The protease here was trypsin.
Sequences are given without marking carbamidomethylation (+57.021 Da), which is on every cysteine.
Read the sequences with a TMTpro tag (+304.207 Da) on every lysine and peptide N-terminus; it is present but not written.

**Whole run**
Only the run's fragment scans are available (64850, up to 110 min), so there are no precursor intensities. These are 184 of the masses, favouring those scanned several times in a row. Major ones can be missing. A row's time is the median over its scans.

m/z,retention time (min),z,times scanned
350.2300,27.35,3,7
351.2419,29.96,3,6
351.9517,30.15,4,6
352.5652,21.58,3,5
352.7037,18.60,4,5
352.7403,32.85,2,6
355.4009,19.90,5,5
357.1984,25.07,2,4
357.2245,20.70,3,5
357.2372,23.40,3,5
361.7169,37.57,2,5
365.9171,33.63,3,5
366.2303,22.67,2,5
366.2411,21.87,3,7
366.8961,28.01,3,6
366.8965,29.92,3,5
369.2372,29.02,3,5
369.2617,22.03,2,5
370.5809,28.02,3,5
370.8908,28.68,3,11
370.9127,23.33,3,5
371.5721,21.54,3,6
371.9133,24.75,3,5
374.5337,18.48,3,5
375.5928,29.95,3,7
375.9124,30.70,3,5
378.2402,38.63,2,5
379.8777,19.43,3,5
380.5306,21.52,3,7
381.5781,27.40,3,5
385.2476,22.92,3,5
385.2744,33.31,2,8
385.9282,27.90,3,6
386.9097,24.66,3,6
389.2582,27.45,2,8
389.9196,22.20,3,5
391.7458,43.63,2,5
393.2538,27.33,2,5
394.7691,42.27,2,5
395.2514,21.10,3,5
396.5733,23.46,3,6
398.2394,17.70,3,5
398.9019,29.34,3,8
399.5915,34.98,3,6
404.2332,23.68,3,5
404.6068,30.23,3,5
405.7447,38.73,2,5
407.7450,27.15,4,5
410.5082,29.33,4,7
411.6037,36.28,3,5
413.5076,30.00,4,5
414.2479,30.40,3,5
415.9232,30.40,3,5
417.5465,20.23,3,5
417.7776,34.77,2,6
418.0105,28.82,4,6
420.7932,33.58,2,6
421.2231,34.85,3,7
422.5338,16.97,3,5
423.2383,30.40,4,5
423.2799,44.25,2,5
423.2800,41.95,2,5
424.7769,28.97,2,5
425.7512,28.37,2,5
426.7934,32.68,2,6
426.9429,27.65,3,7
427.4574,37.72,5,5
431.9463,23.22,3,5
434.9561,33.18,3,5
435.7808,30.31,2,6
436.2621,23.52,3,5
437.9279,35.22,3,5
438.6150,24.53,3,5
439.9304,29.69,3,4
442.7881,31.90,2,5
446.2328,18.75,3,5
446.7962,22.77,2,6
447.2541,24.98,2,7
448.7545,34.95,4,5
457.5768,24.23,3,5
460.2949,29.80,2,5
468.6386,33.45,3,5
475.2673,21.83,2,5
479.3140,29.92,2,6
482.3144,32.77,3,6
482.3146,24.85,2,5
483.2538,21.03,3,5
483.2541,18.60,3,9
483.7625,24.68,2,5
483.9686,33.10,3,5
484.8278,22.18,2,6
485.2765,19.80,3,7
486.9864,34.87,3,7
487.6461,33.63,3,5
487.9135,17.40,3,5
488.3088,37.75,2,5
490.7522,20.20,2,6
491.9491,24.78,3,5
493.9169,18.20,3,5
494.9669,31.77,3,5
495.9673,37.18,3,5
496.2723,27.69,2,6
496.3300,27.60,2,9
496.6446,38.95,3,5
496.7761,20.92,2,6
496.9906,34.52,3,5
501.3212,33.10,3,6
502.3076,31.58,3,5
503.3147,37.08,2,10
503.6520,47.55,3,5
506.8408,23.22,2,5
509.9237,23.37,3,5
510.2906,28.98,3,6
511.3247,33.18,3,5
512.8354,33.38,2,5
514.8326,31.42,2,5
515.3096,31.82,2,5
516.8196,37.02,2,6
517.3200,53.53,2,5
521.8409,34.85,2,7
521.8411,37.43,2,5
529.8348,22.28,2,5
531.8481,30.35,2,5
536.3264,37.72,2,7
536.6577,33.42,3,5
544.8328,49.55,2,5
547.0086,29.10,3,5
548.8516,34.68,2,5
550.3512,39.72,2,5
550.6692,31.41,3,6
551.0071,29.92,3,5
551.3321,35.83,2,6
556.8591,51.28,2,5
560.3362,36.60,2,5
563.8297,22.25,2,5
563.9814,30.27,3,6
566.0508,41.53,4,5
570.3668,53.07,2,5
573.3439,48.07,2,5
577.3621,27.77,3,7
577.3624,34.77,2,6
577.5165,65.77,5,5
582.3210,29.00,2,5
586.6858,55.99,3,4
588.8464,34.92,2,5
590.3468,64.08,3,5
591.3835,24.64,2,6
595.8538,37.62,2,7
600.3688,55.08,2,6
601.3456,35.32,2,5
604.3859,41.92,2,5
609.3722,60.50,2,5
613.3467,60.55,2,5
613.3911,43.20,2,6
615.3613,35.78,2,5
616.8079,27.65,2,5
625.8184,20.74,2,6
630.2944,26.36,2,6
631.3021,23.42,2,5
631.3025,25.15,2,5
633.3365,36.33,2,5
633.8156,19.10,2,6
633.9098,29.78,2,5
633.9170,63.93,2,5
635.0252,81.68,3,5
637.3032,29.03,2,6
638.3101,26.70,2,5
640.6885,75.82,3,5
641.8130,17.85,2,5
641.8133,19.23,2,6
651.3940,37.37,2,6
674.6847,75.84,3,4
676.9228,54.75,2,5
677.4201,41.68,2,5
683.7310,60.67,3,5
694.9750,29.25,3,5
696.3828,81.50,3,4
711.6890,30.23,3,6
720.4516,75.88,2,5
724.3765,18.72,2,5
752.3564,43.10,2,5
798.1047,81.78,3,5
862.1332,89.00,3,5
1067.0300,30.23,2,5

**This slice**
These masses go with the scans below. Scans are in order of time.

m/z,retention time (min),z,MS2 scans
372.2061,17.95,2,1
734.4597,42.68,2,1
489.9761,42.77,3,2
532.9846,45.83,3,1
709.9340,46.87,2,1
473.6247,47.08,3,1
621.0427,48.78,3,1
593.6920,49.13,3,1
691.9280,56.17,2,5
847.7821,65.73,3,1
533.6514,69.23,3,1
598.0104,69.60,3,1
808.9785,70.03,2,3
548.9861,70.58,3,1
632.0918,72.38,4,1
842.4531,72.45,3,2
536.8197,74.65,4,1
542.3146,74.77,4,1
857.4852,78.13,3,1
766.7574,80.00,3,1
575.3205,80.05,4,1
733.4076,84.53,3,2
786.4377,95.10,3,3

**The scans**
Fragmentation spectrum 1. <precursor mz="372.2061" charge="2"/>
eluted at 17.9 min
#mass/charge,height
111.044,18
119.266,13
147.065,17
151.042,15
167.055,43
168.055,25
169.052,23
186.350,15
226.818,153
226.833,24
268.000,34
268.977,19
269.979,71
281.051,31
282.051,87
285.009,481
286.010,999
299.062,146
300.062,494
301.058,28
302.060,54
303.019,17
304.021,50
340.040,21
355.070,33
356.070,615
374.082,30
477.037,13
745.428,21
Peak assignments: -
Candidate peptides: unidentified

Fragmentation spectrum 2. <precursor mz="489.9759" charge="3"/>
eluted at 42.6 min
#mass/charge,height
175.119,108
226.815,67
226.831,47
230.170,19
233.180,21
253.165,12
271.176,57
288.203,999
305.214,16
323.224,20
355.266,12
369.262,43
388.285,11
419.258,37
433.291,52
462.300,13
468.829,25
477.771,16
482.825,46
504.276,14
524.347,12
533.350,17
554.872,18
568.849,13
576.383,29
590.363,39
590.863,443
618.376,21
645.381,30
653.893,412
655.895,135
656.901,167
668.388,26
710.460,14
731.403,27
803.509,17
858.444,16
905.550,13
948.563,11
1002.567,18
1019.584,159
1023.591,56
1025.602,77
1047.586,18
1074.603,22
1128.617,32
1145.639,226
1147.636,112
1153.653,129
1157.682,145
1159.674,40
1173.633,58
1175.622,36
Peak assignments: y1+ +R (175.119), y2+ +L (288.203), y4+ +TD (504.276), y6+ +QV (731.403), b1++ +K (369.262), b2++ +Q (433.291), b3++ +V (482.825), b4++ +T (533.350), b5++ +D (590.863), y2-NH3+ (271.176), b4-H2O++ (524.347), tag ion (305.214)
Candidate peptides:
1) KQVTDLR, 98%

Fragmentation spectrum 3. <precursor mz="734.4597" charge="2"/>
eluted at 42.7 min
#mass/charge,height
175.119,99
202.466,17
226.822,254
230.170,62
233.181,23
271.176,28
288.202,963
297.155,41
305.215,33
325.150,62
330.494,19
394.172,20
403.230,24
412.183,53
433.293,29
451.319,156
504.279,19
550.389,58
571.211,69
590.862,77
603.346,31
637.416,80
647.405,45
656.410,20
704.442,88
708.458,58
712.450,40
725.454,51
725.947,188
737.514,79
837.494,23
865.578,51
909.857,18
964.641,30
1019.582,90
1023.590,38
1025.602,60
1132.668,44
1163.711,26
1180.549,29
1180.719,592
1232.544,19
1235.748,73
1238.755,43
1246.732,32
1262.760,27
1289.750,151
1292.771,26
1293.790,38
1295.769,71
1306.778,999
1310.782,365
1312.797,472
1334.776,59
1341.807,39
The same neutral mass as scan 2, in a different charge state and at about the same time. Shared peaks include that scan's b5++, y1+, y2+ and y4+.
Peak assignments: y1+ +R (175.119), y2+ +L (288.202), y3+ +D (403.230), y4+ +T (504.279), y5+ +V (603.346), b1+ +K (737.514), b2+ +Q (865.578), b3+ +V (964.641), b5+ +TD (1180.719), b5++ (590.862), b6+ +L (1293.790), b6++ (647.405), y2-NH3+ (271.176), prec-H2O++ (725.454), prec-NH3++ (725.947), tag ion (305.215)
Candidate peptides:
1) KQVTDLR, 98%

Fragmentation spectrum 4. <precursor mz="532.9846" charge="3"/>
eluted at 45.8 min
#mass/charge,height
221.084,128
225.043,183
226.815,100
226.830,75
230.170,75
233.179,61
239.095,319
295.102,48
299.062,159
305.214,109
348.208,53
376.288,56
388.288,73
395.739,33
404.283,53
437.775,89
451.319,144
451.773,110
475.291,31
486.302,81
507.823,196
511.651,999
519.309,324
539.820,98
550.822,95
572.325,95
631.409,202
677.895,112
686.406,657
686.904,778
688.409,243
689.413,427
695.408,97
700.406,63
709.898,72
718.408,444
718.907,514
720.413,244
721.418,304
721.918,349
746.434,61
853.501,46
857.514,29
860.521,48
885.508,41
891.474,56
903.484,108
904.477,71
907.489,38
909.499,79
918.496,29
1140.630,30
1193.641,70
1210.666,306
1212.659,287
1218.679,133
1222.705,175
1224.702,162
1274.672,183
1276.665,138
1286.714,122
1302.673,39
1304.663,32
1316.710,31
Peak assignments: y1+ +K (451.319), y3+ +PM[Oxidation] (695.408), y3++ (348.208), y6++ +LNR (539.820), b1+ +V (404.283), b2+ +D (519.309), b4+ +LN (746.434), b5++ +R (451.773), y3-CH4SO+ (631.409), y6-CH4SO++ (507.823), b5-NH3+ (885.508), a1+ (376.288), prec-CH4SO+++ (511.651), tag ion (305.214)
Candidate peptides:
1) VDLNRPM[Oxidation]K, 90%

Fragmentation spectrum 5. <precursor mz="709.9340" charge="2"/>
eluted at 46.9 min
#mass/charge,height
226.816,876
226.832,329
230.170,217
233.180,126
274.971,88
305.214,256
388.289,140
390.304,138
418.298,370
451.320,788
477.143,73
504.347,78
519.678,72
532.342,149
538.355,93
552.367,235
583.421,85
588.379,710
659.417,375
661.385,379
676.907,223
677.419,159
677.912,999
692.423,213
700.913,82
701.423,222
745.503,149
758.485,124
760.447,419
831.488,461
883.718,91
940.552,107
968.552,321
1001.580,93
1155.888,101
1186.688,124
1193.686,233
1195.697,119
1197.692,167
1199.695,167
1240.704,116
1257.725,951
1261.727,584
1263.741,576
Peak assignments: y1+ +K (451.320), y2+ +H (588.379), y3+ +A (659.417), y4+ +V (758.485), b1+ +L (418.298), b2+ +N (532.342), b3+ +E (661.385), b4+ +V (760.447), b5+ +A (831.488), b6+ +H (968.552), a1+ (390.304), a2+ (504.347), a6+ (940.552), prec-NH3++ (701.423), tag ion (305.214)
Candidate peptides:
1) LNEVAHK, 99%

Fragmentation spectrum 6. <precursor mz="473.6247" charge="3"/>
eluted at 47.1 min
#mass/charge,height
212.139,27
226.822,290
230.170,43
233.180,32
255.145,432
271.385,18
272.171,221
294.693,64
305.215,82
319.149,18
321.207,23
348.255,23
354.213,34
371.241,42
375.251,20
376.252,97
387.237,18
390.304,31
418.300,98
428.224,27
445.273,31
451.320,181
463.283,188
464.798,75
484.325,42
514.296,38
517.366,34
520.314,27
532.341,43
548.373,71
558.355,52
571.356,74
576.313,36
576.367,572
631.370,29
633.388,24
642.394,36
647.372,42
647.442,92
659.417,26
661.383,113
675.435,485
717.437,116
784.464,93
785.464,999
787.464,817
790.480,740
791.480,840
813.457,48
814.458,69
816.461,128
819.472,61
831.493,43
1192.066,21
The same neutral mass as scan 5, in a different charge state and at about the same time. Recurring here: that scan's b1+, b2+, b3+, b5+, y1+ and y3+.
Peak assignments: y1+ +K (451.320), y2++ +H (294.693), y3+ +A (659.417), b1+ +L (418.300), b2+ +N (532.341), b3+ +E (661.383), b5+ +VA (831.493), y2-NH3+ (571.356), y3-NH3+ (642.394), b5-NH3+ (814.458), a1+ (390.304), a3+ (633.388), tag ion (305.215)
Candidate peptides:
1) LNEVAHK, 90%

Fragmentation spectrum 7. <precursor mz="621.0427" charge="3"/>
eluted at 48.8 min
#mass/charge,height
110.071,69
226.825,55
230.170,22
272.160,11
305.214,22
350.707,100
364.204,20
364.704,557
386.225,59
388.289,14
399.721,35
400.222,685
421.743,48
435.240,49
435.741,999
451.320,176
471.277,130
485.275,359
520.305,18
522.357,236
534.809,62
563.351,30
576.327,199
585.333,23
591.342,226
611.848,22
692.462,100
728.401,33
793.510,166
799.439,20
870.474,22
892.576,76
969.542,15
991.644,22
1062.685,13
Peak assignments: y1+ +K (451.320), y2+ +A (522.357), y4+ +AV (692.462), y5+ +T (793.510), y6+ +V (892.576), y7+ +V (991.644), y8+ +A (1062.685), b3+ +TGG (520.305), b4+ +A (591.342), b5+ +H (728.401), b5++ (364.704), b6+ +A (799.439), b6++ (400.222), b7+ +A (870.474), b7++ (435.741), b8+ +V (969.542), b8++ (485.275), b9++ +V (534.809), b10++ +T (585.333), b10-H2O++ (576.327), b11-H2O++ (611.848), internal VTA (272.160), imm. H (110.071), tag ion (305.214)
Candidate peptides:
1) TGGAHAAVVTAVAK, 99%

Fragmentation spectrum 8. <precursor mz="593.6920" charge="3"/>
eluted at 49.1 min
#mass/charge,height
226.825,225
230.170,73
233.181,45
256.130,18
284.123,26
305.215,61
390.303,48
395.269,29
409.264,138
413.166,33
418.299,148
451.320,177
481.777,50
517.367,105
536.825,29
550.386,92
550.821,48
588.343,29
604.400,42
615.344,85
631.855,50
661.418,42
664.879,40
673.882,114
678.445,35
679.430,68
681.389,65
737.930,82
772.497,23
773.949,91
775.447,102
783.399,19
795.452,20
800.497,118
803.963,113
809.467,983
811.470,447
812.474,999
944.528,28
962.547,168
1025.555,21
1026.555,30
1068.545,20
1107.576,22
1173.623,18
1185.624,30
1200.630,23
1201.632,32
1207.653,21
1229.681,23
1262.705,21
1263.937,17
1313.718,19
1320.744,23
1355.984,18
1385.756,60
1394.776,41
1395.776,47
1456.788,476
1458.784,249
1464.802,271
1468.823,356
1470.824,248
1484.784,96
Peak assignments: y1+ +K (451.320), y2+ +V (550.386), y3+ +E (679.430), y6+ +PGE (962.547), y6++ (481.777), y8++ +GR (588.343), y9+ +S (1262.705), y9++ (631.855), y10++ +V (681.389), b1+ +L (418.299), b2+ +V (517.367), b3+ +S (604.400), b4+ +G (661.418), b5++ +R (409.264), b8++ +PGE (550.821), b9+ +E (1229.681), b9++ (615.344), b10++ +V (664.879), b5-NH3+ (800.497), a1+ (390.303), internal PGE (284.123), internal PGEE (413.166), tag ion (305.215)
Candidate peptides:
1) LVSGRPGEEVK, 99%

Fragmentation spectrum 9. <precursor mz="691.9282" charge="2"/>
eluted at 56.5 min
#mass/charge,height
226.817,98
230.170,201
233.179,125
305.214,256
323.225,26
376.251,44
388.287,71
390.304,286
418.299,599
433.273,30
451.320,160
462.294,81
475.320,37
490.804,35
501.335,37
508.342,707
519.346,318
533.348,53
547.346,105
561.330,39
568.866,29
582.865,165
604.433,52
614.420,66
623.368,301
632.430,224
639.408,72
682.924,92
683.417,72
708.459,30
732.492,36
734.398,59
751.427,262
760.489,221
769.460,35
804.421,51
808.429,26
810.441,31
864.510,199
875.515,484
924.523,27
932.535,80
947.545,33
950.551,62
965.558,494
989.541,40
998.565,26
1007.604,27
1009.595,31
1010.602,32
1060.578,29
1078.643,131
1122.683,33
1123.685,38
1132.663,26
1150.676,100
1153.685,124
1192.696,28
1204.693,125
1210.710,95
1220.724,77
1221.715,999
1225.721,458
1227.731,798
Peak assignments: y1+ +K (451.320), y2+ +G (508.342), y3+ +N[Deamidated] (623.368), y4+ +Q (751.427), y5+ +L (864.510), y6+ +T (965.558), b1+ +I (418.299), b2+ +T (519.346), b3+ +L (632.430), b4+ +Q (760.489), b5+ +N[Deamidated] (875.515), b6+ +G (932.535), y4-NH3+ (734.398), y6-H2O+ (947.545), b2-H2O+ (501.335), b3-H2O+ (614.420), a1+ (390.304), a3+ (604.433), a4+ (732.492), prec-H2O++ (682.924), prec-NH3++ (683.417), tag ion (305.214)
Candidate peptides:
1) ITLQN[Deamidated]GK, 99%

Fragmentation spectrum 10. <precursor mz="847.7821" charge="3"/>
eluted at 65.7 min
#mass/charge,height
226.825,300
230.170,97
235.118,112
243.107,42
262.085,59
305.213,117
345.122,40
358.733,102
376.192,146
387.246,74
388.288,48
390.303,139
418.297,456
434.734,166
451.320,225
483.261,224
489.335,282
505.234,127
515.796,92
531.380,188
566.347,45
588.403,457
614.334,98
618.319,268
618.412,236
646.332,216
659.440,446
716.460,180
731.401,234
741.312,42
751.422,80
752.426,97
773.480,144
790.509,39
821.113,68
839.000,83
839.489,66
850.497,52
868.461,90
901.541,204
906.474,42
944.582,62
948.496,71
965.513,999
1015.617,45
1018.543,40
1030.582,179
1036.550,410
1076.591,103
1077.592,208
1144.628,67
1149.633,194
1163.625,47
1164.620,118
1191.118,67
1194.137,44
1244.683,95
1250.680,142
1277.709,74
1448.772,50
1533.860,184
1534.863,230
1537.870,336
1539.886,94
Peak assignments: y3+ +NSR (376.192), y4+ +E (505.234), y5+ +L (618.319), y6+ +L (731.401), y7+ +H (868.461), y7++ (434.734), y8+ +P (965.513), y8++ (483.261), y9+ +A (1036.550), y10+ +L (1149.633), y11+ +T (1250.680), b1+ +I (418.297), b2+ +A (489.335), b3+ +V (588.403), b4+ +A (659.440), b5+ +G (716.460), b6+ +G (773.480), b7+ +Q (901.541), b8+ +E (1030.582), b9+ +N (1144.628), y8-NH3+ (948.496), y9-H2O+ (1018.543), a1+ (390.303), internal PH (235.118), internal GGQ (243.107), internal NM[Oxidation] (262.085), tag ion (305.213)
Candidate peptides:
1) IAVAGGQENM[Oxidation]TLAPHLLENSR, 99%
Looks chimeric with: LLSPEVANDK, charge 2, m/z 847.50; its peaks: y1+ (451.320), b2+ (531.380), y2+ (566.347), b3+ (618.412), y4+ (751.422), y5+ (850.497), y7+ (1076.591), y8+ (1163.625)

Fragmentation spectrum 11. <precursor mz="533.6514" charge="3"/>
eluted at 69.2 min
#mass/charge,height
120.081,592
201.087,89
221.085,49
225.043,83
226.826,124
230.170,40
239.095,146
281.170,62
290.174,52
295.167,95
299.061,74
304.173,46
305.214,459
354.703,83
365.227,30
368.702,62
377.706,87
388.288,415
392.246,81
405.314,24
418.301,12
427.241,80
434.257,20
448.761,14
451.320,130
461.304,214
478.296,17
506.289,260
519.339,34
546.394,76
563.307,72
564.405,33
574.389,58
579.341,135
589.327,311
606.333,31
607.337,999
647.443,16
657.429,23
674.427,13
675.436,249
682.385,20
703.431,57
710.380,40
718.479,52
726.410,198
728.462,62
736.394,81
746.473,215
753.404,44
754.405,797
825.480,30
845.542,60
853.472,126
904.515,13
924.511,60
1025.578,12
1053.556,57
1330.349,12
Peak assignments: y1+ +K (451.320), y2+ +L (564.405), y3+ +E[Dehydrated] (675.436), y4+ +A (746.473), y5+ +V (845.542), b1+ +S (392.246), b2+ +N (506.289), b3+ +T (607.337), b4+ +F (754.405), b5+ +V (853.472), b6+ +A (924.511), y2-H2O+ (546.394), y3-H2O+ (657.429), y4-H2O+ (728.462), y4-NH3++ (365.227), b3-H2O+ (589.327), b4-H2O+ (736.394), a2+ (478.296), a3+ (579.341), a4+ (726.410), a5+ (825.480), imm. F (120.081), tag ion (305.214)
Candidate peptides:
1) SNTFVAE[Dehydrated]LK, 70%

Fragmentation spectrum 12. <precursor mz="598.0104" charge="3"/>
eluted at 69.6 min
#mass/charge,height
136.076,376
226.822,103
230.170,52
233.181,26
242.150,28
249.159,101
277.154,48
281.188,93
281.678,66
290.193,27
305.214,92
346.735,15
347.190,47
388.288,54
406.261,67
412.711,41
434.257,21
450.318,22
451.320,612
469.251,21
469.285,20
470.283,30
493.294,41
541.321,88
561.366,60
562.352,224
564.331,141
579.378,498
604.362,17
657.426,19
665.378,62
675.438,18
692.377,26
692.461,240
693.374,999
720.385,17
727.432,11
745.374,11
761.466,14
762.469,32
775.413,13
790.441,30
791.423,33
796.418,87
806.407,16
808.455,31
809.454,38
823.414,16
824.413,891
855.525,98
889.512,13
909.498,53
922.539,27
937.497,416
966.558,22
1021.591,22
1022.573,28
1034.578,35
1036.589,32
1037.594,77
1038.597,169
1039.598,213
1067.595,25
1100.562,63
Peak assignments: y1+ +K (451.320), y2+ +Q (579.378), y2++ (290.193), y3+ +L (692.461), y3++ (346.735), y4+ +Y (855.525), b1+ +T (406.261), b2+ +S (493.294), b3+ +A (564.331), b4+ +E (693.374), b5+ +M (824.413), b6+ +L (937.497), b7+ +Y (1100.562), y2-H2O+ (561.366), y2-NH3+ (562.352), y2-NH3++ (281.678), y3-NH3+ (675.438), b5-H2O+ (806.407), a4+ (665.378), a5+ (796.418), a6+ (909.498), internal LQ (242.150), internal LY-CO (249.159), internal LY (277.154), imm. Y (136.076), tag ion (305.214)
Candidate peptides:
1) TSAEMLYLQK, 99%
Looks chimeric with: GETQALVTATLGTAR, charge 3, m/z 598.34; its peaks: b4+ (720.385), y8+ (790.441), b5+ (791.423), y9+ (889.512)

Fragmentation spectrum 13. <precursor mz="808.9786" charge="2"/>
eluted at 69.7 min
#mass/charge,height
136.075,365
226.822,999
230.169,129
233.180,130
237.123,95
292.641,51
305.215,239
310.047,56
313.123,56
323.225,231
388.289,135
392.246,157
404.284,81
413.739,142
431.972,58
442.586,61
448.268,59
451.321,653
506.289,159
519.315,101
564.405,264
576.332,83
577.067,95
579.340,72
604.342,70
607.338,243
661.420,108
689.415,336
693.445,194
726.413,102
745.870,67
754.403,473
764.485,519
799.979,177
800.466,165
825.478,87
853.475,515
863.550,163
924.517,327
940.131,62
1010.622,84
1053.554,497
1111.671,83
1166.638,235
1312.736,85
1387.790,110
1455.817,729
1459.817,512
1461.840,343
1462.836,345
Peak assignments: y1+ +K (451.321), y2+ +L (564.405), y3+ +E (693.445), y4+ +A (764.485), y5+ +V (863.550), y6+ +F (1010.622), y7+ +T (1111.671), b1+ +S (392.246), b2+ +N (506.289), b3+ +T (607.338), b4+ +F (754.403), b5+ +V (853.475), b6+ +A (924.517), b7+ +E (1053.554), b8+ +L (1166.638), a3+ (579.340), a4+ (726.413), a5+ (825.478), prec-H2O++ (799.979), prec-NH3++ (800.466), tag ion (305.215)
Candidate peptides:
1) SNTFVAELK, 99%

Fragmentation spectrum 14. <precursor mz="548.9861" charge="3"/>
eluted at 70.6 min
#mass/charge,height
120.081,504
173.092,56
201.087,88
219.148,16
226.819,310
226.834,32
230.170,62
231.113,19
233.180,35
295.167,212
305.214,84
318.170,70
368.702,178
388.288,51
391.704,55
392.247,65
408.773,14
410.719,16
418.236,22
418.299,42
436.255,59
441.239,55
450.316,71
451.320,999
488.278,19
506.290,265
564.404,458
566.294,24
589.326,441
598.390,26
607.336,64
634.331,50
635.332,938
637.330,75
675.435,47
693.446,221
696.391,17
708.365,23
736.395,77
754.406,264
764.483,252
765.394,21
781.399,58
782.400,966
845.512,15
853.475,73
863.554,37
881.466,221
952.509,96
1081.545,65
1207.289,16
Against scan 13, the neutral mass is about 27.99 Da heavier. The peaks in common include that scan's b1+, b2+, y1+, y2+, y3+, y4+ and y5+. Moved by the same mass: scan 13's b3+ to 635.332, b4+ to 782.400, b5+ to 881.466, b6+ to 952.509, b7+ to 1081.545.
Peak assignments: y1+ +K (451.320), y2+ +L (564.404), y3+ +E (693.446), y4+ +A (764.483), y5+ +V (863.554), b1+ +S (392.247), b2+ +N (506.290), b3+ +T[Formyl] (635.332), b4+ +F (782.400), b5+ +V (881.466), b6+ +A (952.509), b7+ +E (1081.545), y3-H2O+ (675.435), b2-H2O+ (488.278), a3+ (607.336), a4+ (754.406), a5+ (853.475), internal AE-CO (173.092), internal AE (201.087), imm. F (120.081), tag ion (305.214)
Candidate peptides:
1) SNT[Formyl]FVAELK, 90%

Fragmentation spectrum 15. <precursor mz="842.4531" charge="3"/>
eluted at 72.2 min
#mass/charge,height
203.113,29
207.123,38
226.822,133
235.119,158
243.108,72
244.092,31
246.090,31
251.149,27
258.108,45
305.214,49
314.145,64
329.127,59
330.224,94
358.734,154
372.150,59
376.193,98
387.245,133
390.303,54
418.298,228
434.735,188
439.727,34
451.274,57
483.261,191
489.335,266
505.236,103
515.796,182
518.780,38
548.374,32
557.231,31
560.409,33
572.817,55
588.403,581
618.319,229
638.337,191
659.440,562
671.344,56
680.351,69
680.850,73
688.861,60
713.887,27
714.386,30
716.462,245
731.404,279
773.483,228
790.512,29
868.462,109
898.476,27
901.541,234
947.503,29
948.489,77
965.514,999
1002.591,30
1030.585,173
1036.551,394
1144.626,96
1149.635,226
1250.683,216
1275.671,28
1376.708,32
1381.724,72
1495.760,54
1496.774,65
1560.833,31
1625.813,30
Compared with scan 10, the neutral mass is about 15.99 Da lighter. Shared peaks include scan 10's y6+, y7+, y7++, y8+, y8++, y9+, y10+ and y11+.
Peak assignments: y3+ +NSR (376.193), y4+ +E (505.236), y5+ +L (618.319), y6+ +L (731.404), y7+ +H (868.462), y7++ (434.735), y8+ +P (965.514), y8++ (483.261), y9+ +A (1036.551), y9++ (518.780), y10+ +L (1149.635), y11+ +T (1250.683), y12+ +M (1381.724), y13+ +N (1495.760), b1+ +I (418.298), b2+ +A (489.335), b3+ +V (588.403), b4+ +A (659.440), b5+ +G (716.462), b6+ +G (773.483), b7+ +Q (901.541), b8+ +E (1030.585), b9+ +N (1144.626), b10+ +M (1275.671), b11+ +T (1376.708), b13+ +LA (1560.833), y8-H2O+ (947.503), y8-NH3+ (948.489), a1+ (390.303), a3+ (560.409), a8+ (1002.591), internal PH-CO (207.123), internal PH (235.119), internal GGQ (243.108), internal EN (244.092), internal NM (246.090), internal HL (251.149), internal QE (258.108), internal AGGQ (314.145), internal QEN (372.150), tag ion (305.214), y13+ 13C (1496.774)
Candidate peptides:
1) IAVAGGQENMTLAPHLLENSR, 99%

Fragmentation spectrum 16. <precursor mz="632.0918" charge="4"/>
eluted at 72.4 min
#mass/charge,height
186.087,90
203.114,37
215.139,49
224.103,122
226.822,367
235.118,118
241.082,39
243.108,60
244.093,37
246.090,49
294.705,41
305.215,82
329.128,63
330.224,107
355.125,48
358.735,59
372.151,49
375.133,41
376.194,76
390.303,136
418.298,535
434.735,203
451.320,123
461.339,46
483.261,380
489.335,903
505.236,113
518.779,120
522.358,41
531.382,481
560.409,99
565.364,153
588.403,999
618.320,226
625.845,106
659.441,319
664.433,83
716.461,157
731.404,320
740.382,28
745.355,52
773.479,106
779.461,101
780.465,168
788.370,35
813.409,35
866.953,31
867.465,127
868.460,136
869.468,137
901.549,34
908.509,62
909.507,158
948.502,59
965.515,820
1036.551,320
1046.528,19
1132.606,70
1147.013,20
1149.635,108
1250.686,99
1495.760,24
Same neutral mass as scan 15, at another charge and at about the same time. The peaks in common include scan 15's y7++, y8+, y8++, y9+, y9++, y10+, y11+ and y13+.
Peak assignments: y3+ +NSR (376.194), y4+ +E (505.236), y5+ +L (618.320), y6+ +L (731.404), y7+ +H (868.460), y7++ (434.735), y8+ +P (965.515), y8++ (483.261), y9+ +A (1036.551), y9++ (518.779), y10+ +L (1149.635), y11+ +T (1250.686), y11++ (625.845), y13+ +NM (1495.760), b1+ +I (418.298), b2+ +A (489.335), b3+ +V (588.403), b4+ +A (659.441), b5+ +G (716.461), b6+ +G (773.479), b7+ +Q (901.549), b19++ (1132.606), a1+ (390.303), a2+ (461.339), a3+ (560.409), internal GQ (186.087), internal TL (215.139), internal PH (235.118), internal GGQ (243.108), internal EN (244.093), internal NM (246.090), internal QEN (372.151), internal ENM (375.133), tag ion (305.215), y7+ 13C (869.468)
Candidate peptides:
1) IAVAGGQENMTLAPHLLENSR, 99%

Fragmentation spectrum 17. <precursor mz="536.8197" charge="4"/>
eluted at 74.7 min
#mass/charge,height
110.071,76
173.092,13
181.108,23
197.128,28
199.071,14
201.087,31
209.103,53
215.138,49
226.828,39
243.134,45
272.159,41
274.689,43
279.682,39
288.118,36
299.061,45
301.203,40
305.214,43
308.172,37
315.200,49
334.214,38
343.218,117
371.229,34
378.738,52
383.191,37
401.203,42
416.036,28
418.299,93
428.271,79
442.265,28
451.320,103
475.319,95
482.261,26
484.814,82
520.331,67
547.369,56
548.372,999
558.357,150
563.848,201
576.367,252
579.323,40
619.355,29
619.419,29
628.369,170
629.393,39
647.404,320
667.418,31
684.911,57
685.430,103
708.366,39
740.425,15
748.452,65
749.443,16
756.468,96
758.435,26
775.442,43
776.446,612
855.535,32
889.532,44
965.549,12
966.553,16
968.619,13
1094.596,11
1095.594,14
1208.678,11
Peak assignments: y1+ +K (451.320), y2+ +P (548.372), y2++ (274.689), y3+ +H (685.430), y3++ (343.218), y4+ +A (756.468), y4++ (378.738), y5+ +V (855.535), y5++ (428.271), y6+ +L (968.619), y6++ (484.814), y7++ +A (520.331), y8++ +S (563.848), y9++ +E (628.369), y10++ +I (684.911), b1+ +L (418.299), b2+ +G (475.319), b3+ +T (576.367), b4+ +A (647.404), b5+ +E (776.446), b6+ +I (889.532), y3-H2O+ (667.418), y11-H2O++ (740.425), b3-H2O+ (558.357), b4-H2O+ (629.393), b5-H2O+ (758.435), a5+ (748.452), internal TA (173.092), internal AH-CO (181.108), internal AE (201.087), internal AH (209.103), internal EI-CO (215.138), internal EI (243.134), internal SAL (272.159), internal ESA (288.118), internal VAH (308.172), internal SALV (371.229), internal IESA (401.203), imm. H (110.071), tag ion (305.214)
Candidate peptides:
1) LGTAEIESALVAHPK, 99%

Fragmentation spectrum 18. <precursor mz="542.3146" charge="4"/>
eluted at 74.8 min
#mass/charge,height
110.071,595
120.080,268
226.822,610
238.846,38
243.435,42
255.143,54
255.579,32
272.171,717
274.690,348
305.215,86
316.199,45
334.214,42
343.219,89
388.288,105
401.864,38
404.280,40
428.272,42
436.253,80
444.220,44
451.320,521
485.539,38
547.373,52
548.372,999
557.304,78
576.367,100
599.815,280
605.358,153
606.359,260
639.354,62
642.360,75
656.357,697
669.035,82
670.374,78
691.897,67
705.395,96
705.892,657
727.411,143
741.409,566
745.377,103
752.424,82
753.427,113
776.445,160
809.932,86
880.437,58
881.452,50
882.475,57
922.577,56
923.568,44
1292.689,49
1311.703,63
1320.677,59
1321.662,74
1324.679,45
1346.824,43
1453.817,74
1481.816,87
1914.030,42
Relative to scan 17, the neutral mass is about 21.98 Da heavier. Recurring here: scan 17's b3+, b5+, y1+, y2+, y2++, y3++ and y5++. Moved by the same mass, divided by the ion's charge: scan 17's y9++ to 639.354.
Peak assignments: y1+ +K (451.320), y2+ +P (548.372), y2++ (274.690), y3++ +H (343.219), y5++ +VA (428.272), y9++ (639.354), b3+ +LGT (576.367), b5+ +AE (776.445), b10+ (1311.703), b12+ +VA (1481.816), b13++ +H (809.932), a12+ (1453.817), imm. H (110.071), tag ion (305.215)
Candidate peptides:
1) LGTAEIESALVAHPK and a sodium ion in place of a proton (+21.982 Da), position not fixed by the fragments, 90%

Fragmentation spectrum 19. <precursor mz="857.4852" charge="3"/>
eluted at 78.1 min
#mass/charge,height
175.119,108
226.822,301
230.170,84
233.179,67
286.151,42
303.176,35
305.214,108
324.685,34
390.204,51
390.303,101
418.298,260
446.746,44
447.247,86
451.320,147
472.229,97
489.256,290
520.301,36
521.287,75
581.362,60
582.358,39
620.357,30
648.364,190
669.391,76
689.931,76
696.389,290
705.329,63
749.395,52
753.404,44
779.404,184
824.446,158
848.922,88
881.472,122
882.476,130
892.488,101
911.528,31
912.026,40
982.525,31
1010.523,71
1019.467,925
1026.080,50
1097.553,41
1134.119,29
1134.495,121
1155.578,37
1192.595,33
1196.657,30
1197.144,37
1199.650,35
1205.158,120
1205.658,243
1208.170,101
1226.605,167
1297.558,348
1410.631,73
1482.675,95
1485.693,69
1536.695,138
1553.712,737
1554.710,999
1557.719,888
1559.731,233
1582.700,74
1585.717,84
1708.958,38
Peak assignments: y1+ +R (175.119), y9++ (689.931), y13+ (1708.958), y14++ +L (911.528), b2+ +TD (521.287), b3+ +V (620.357), b4+ +E (749.395), b9+ (1192.595), tag ion (305.214), y14++ 13C (912.026)
Candidate peptides:
1) TDVELGGTDQKFNLLVGR, 90%
Looks chimeric with: LYDGAWSEWGAR, charge 2, m/z 857.93; its peaks: y3+ (303.176), y4+ (489.256), b2+ (581.362), b3+ (696.389), y6+ (705.329), b4+ (753.404), b5+ (824.446), b6+ (1010.523), y9+ (1019.467), b7+ (1097.553), y10+ (1134.495), b8+ (1226.605), y11+ (1297.558)

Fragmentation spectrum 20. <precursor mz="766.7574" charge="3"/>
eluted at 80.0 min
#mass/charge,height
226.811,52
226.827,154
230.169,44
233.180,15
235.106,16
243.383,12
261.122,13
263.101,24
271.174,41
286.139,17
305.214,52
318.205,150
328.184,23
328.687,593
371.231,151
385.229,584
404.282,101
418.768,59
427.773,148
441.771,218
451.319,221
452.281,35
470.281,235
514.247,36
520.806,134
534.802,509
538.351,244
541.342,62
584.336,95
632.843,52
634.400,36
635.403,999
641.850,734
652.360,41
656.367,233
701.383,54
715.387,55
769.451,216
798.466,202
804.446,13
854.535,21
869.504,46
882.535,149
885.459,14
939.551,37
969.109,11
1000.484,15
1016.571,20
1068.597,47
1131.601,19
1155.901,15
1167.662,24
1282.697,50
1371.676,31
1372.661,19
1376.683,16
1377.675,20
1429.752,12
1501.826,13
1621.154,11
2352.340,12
Peak assignments: y1+ +K (451.319), y2+ +S (538.351), y3+ +P (635.403), y3++ (318.205), y4+ +Y (798.466), y5+ +A (869.504), y6+ +F (1016.571), y7+ +D (1131.601), b1+ +V (404.282), b2+ +H (541.342), b2++ (271.174), b3+ +D (656.367), b3++ (328.687), b4+ +L (769.451), b4++ (385.229), b5+ +I (882.535), b5++ (441.771), b6+ +G (939.551), b6++ (470.281), b7+ +E (1068.597), b7++ (534.802), b8+ +V (1167.662), b8++ (584.336), b9+ +D (1282.697), b9++ (641.850), b10+ +F (1429.752), b10++ (715.387), b9-H2O++ (632.843), a5+ (854.535), internal AY (235.106), internal YP (261.122), internal DF (263.101), internal GEV (286.139), tag ion (305.214)
Candidate peptides:
1) VHDLIGEVDFAYPSK, 99%

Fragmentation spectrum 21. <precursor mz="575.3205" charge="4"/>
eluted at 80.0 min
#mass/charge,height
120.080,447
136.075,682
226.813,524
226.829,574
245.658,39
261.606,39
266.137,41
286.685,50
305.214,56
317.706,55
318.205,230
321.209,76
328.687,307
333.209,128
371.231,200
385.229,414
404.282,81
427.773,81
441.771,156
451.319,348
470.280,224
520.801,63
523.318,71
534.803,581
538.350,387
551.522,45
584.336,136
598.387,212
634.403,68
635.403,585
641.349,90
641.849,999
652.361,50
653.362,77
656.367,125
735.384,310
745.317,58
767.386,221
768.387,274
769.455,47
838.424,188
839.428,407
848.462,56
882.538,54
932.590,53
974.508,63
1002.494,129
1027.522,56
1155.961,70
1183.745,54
The same neutral mass as scan 20, in a different charge state and at about the same time. The peaks in common include that scan's b6++, b7++, b8++, b9++, y1+, y2+, y3+ and y3++.
Peak assignments: y1+ +K (451.319), y2+ +S (538.350), y3+ +P (635.403), y3++ (318.205), b1+ +V (404.282), b3+ +HD (656.367), b3++ (328.687), b4+ +L (769.455), b4++ (385.229), b5+ +I (882.538), b5++ (441.771), b6++ +G (470.280), b7++ +E (534.803), b8++ +V (584.336), b9++ +D (641.849), imm. F (120.080), imm. Y (136.075), tag ion (305.214)
Candidate peptides:
1) VHDLIGEVDFAYPSK, 99%

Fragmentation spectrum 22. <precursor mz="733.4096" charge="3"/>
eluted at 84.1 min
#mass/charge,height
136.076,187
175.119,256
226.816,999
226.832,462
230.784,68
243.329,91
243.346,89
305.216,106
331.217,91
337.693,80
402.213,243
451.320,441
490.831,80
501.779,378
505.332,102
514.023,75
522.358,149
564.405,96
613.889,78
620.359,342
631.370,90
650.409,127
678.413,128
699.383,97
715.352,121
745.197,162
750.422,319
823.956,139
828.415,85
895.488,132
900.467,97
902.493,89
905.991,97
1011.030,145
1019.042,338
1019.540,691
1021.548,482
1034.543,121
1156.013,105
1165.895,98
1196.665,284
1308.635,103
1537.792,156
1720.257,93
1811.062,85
Peak assignments: y1+ +R (175.119), y5+ (699.383), y6+ +E (828.415), y10+ (1196.665), y13+ +PED (1537.792), b2+ +VT (505.332), b3++ +R (331.217), b6++ +PED (501.779), b11++ (750.422), b12++ +F (823.956), imm. Y (136.076), tag ion (305.216)
Candidate peptides:
1) VTRPEDLALAEFYLTR, 90%

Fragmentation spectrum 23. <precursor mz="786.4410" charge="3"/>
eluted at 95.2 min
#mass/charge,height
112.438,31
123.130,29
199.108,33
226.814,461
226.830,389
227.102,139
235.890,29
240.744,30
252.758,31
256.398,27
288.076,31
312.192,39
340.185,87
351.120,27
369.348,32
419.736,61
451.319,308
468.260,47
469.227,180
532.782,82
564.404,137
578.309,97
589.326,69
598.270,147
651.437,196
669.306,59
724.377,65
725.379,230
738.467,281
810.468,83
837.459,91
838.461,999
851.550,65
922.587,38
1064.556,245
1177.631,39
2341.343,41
Peak assignments: y1+ +K (451.319), y2+ +L (564.404), y3+ +S (651.437), y4+ +S (738.467), y5+ +I (851.550), y6+ +A (922.587), b3+ +SGE (578.309), b4+ +F (725.379), b5+ +L (838.461), b7+ +PE (1064.556), b8+ +I (1177.631), a5+ (810.468), internal PE-CO (199.108), internal PE (227.102), internal LPE (340.185), internal PEIE (469.227), internal PEIEE (598.270), internal PEIEEA (669.306)
Candidate peptides:
1) SGEFLPEIEEAISSLK, 99%

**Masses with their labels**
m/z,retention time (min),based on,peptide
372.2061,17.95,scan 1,unassigned
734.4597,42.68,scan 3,KQVTDLR
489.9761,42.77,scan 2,KQVTDLR
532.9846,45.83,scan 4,VDLNRPM[Oxidation]K
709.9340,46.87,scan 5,LNEVAHK
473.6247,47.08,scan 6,LNEVAHK
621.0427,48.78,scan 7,TGGAHAAVVTAVAK
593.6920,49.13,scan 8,LVSGRPGEEVK
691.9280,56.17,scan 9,ITLQN[Deamidated]GK
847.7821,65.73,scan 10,IAVAGGQENM[Oxidation]TLAPHLLENSR
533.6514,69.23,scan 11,SNTFVAE[Dehydrated]LK (uncertain)
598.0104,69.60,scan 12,TSAEMLYLQK
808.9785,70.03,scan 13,SNTFVAELK
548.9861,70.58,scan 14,SNT[Formyl]FVAELK
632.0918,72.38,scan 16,IAVAGGQENMTLAPHLLENSR
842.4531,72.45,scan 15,IAVAGGQENMTLAPHLLENSR
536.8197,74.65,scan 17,LGTAEIESALVAHPK
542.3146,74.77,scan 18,LGTAEIESALVAHPK with a sodium ion in place of a proton (+21.982 Da) (unlocalised)
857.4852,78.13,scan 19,TDVELGGTDQKFNLLVGR
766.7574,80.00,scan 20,VHDLIGEVDFAYPSK
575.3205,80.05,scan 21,VHDLIGEVDFAYPSK
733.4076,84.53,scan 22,VTRPEDLALAEFYLTR
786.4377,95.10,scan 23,SGEFLPEIEEAISSLK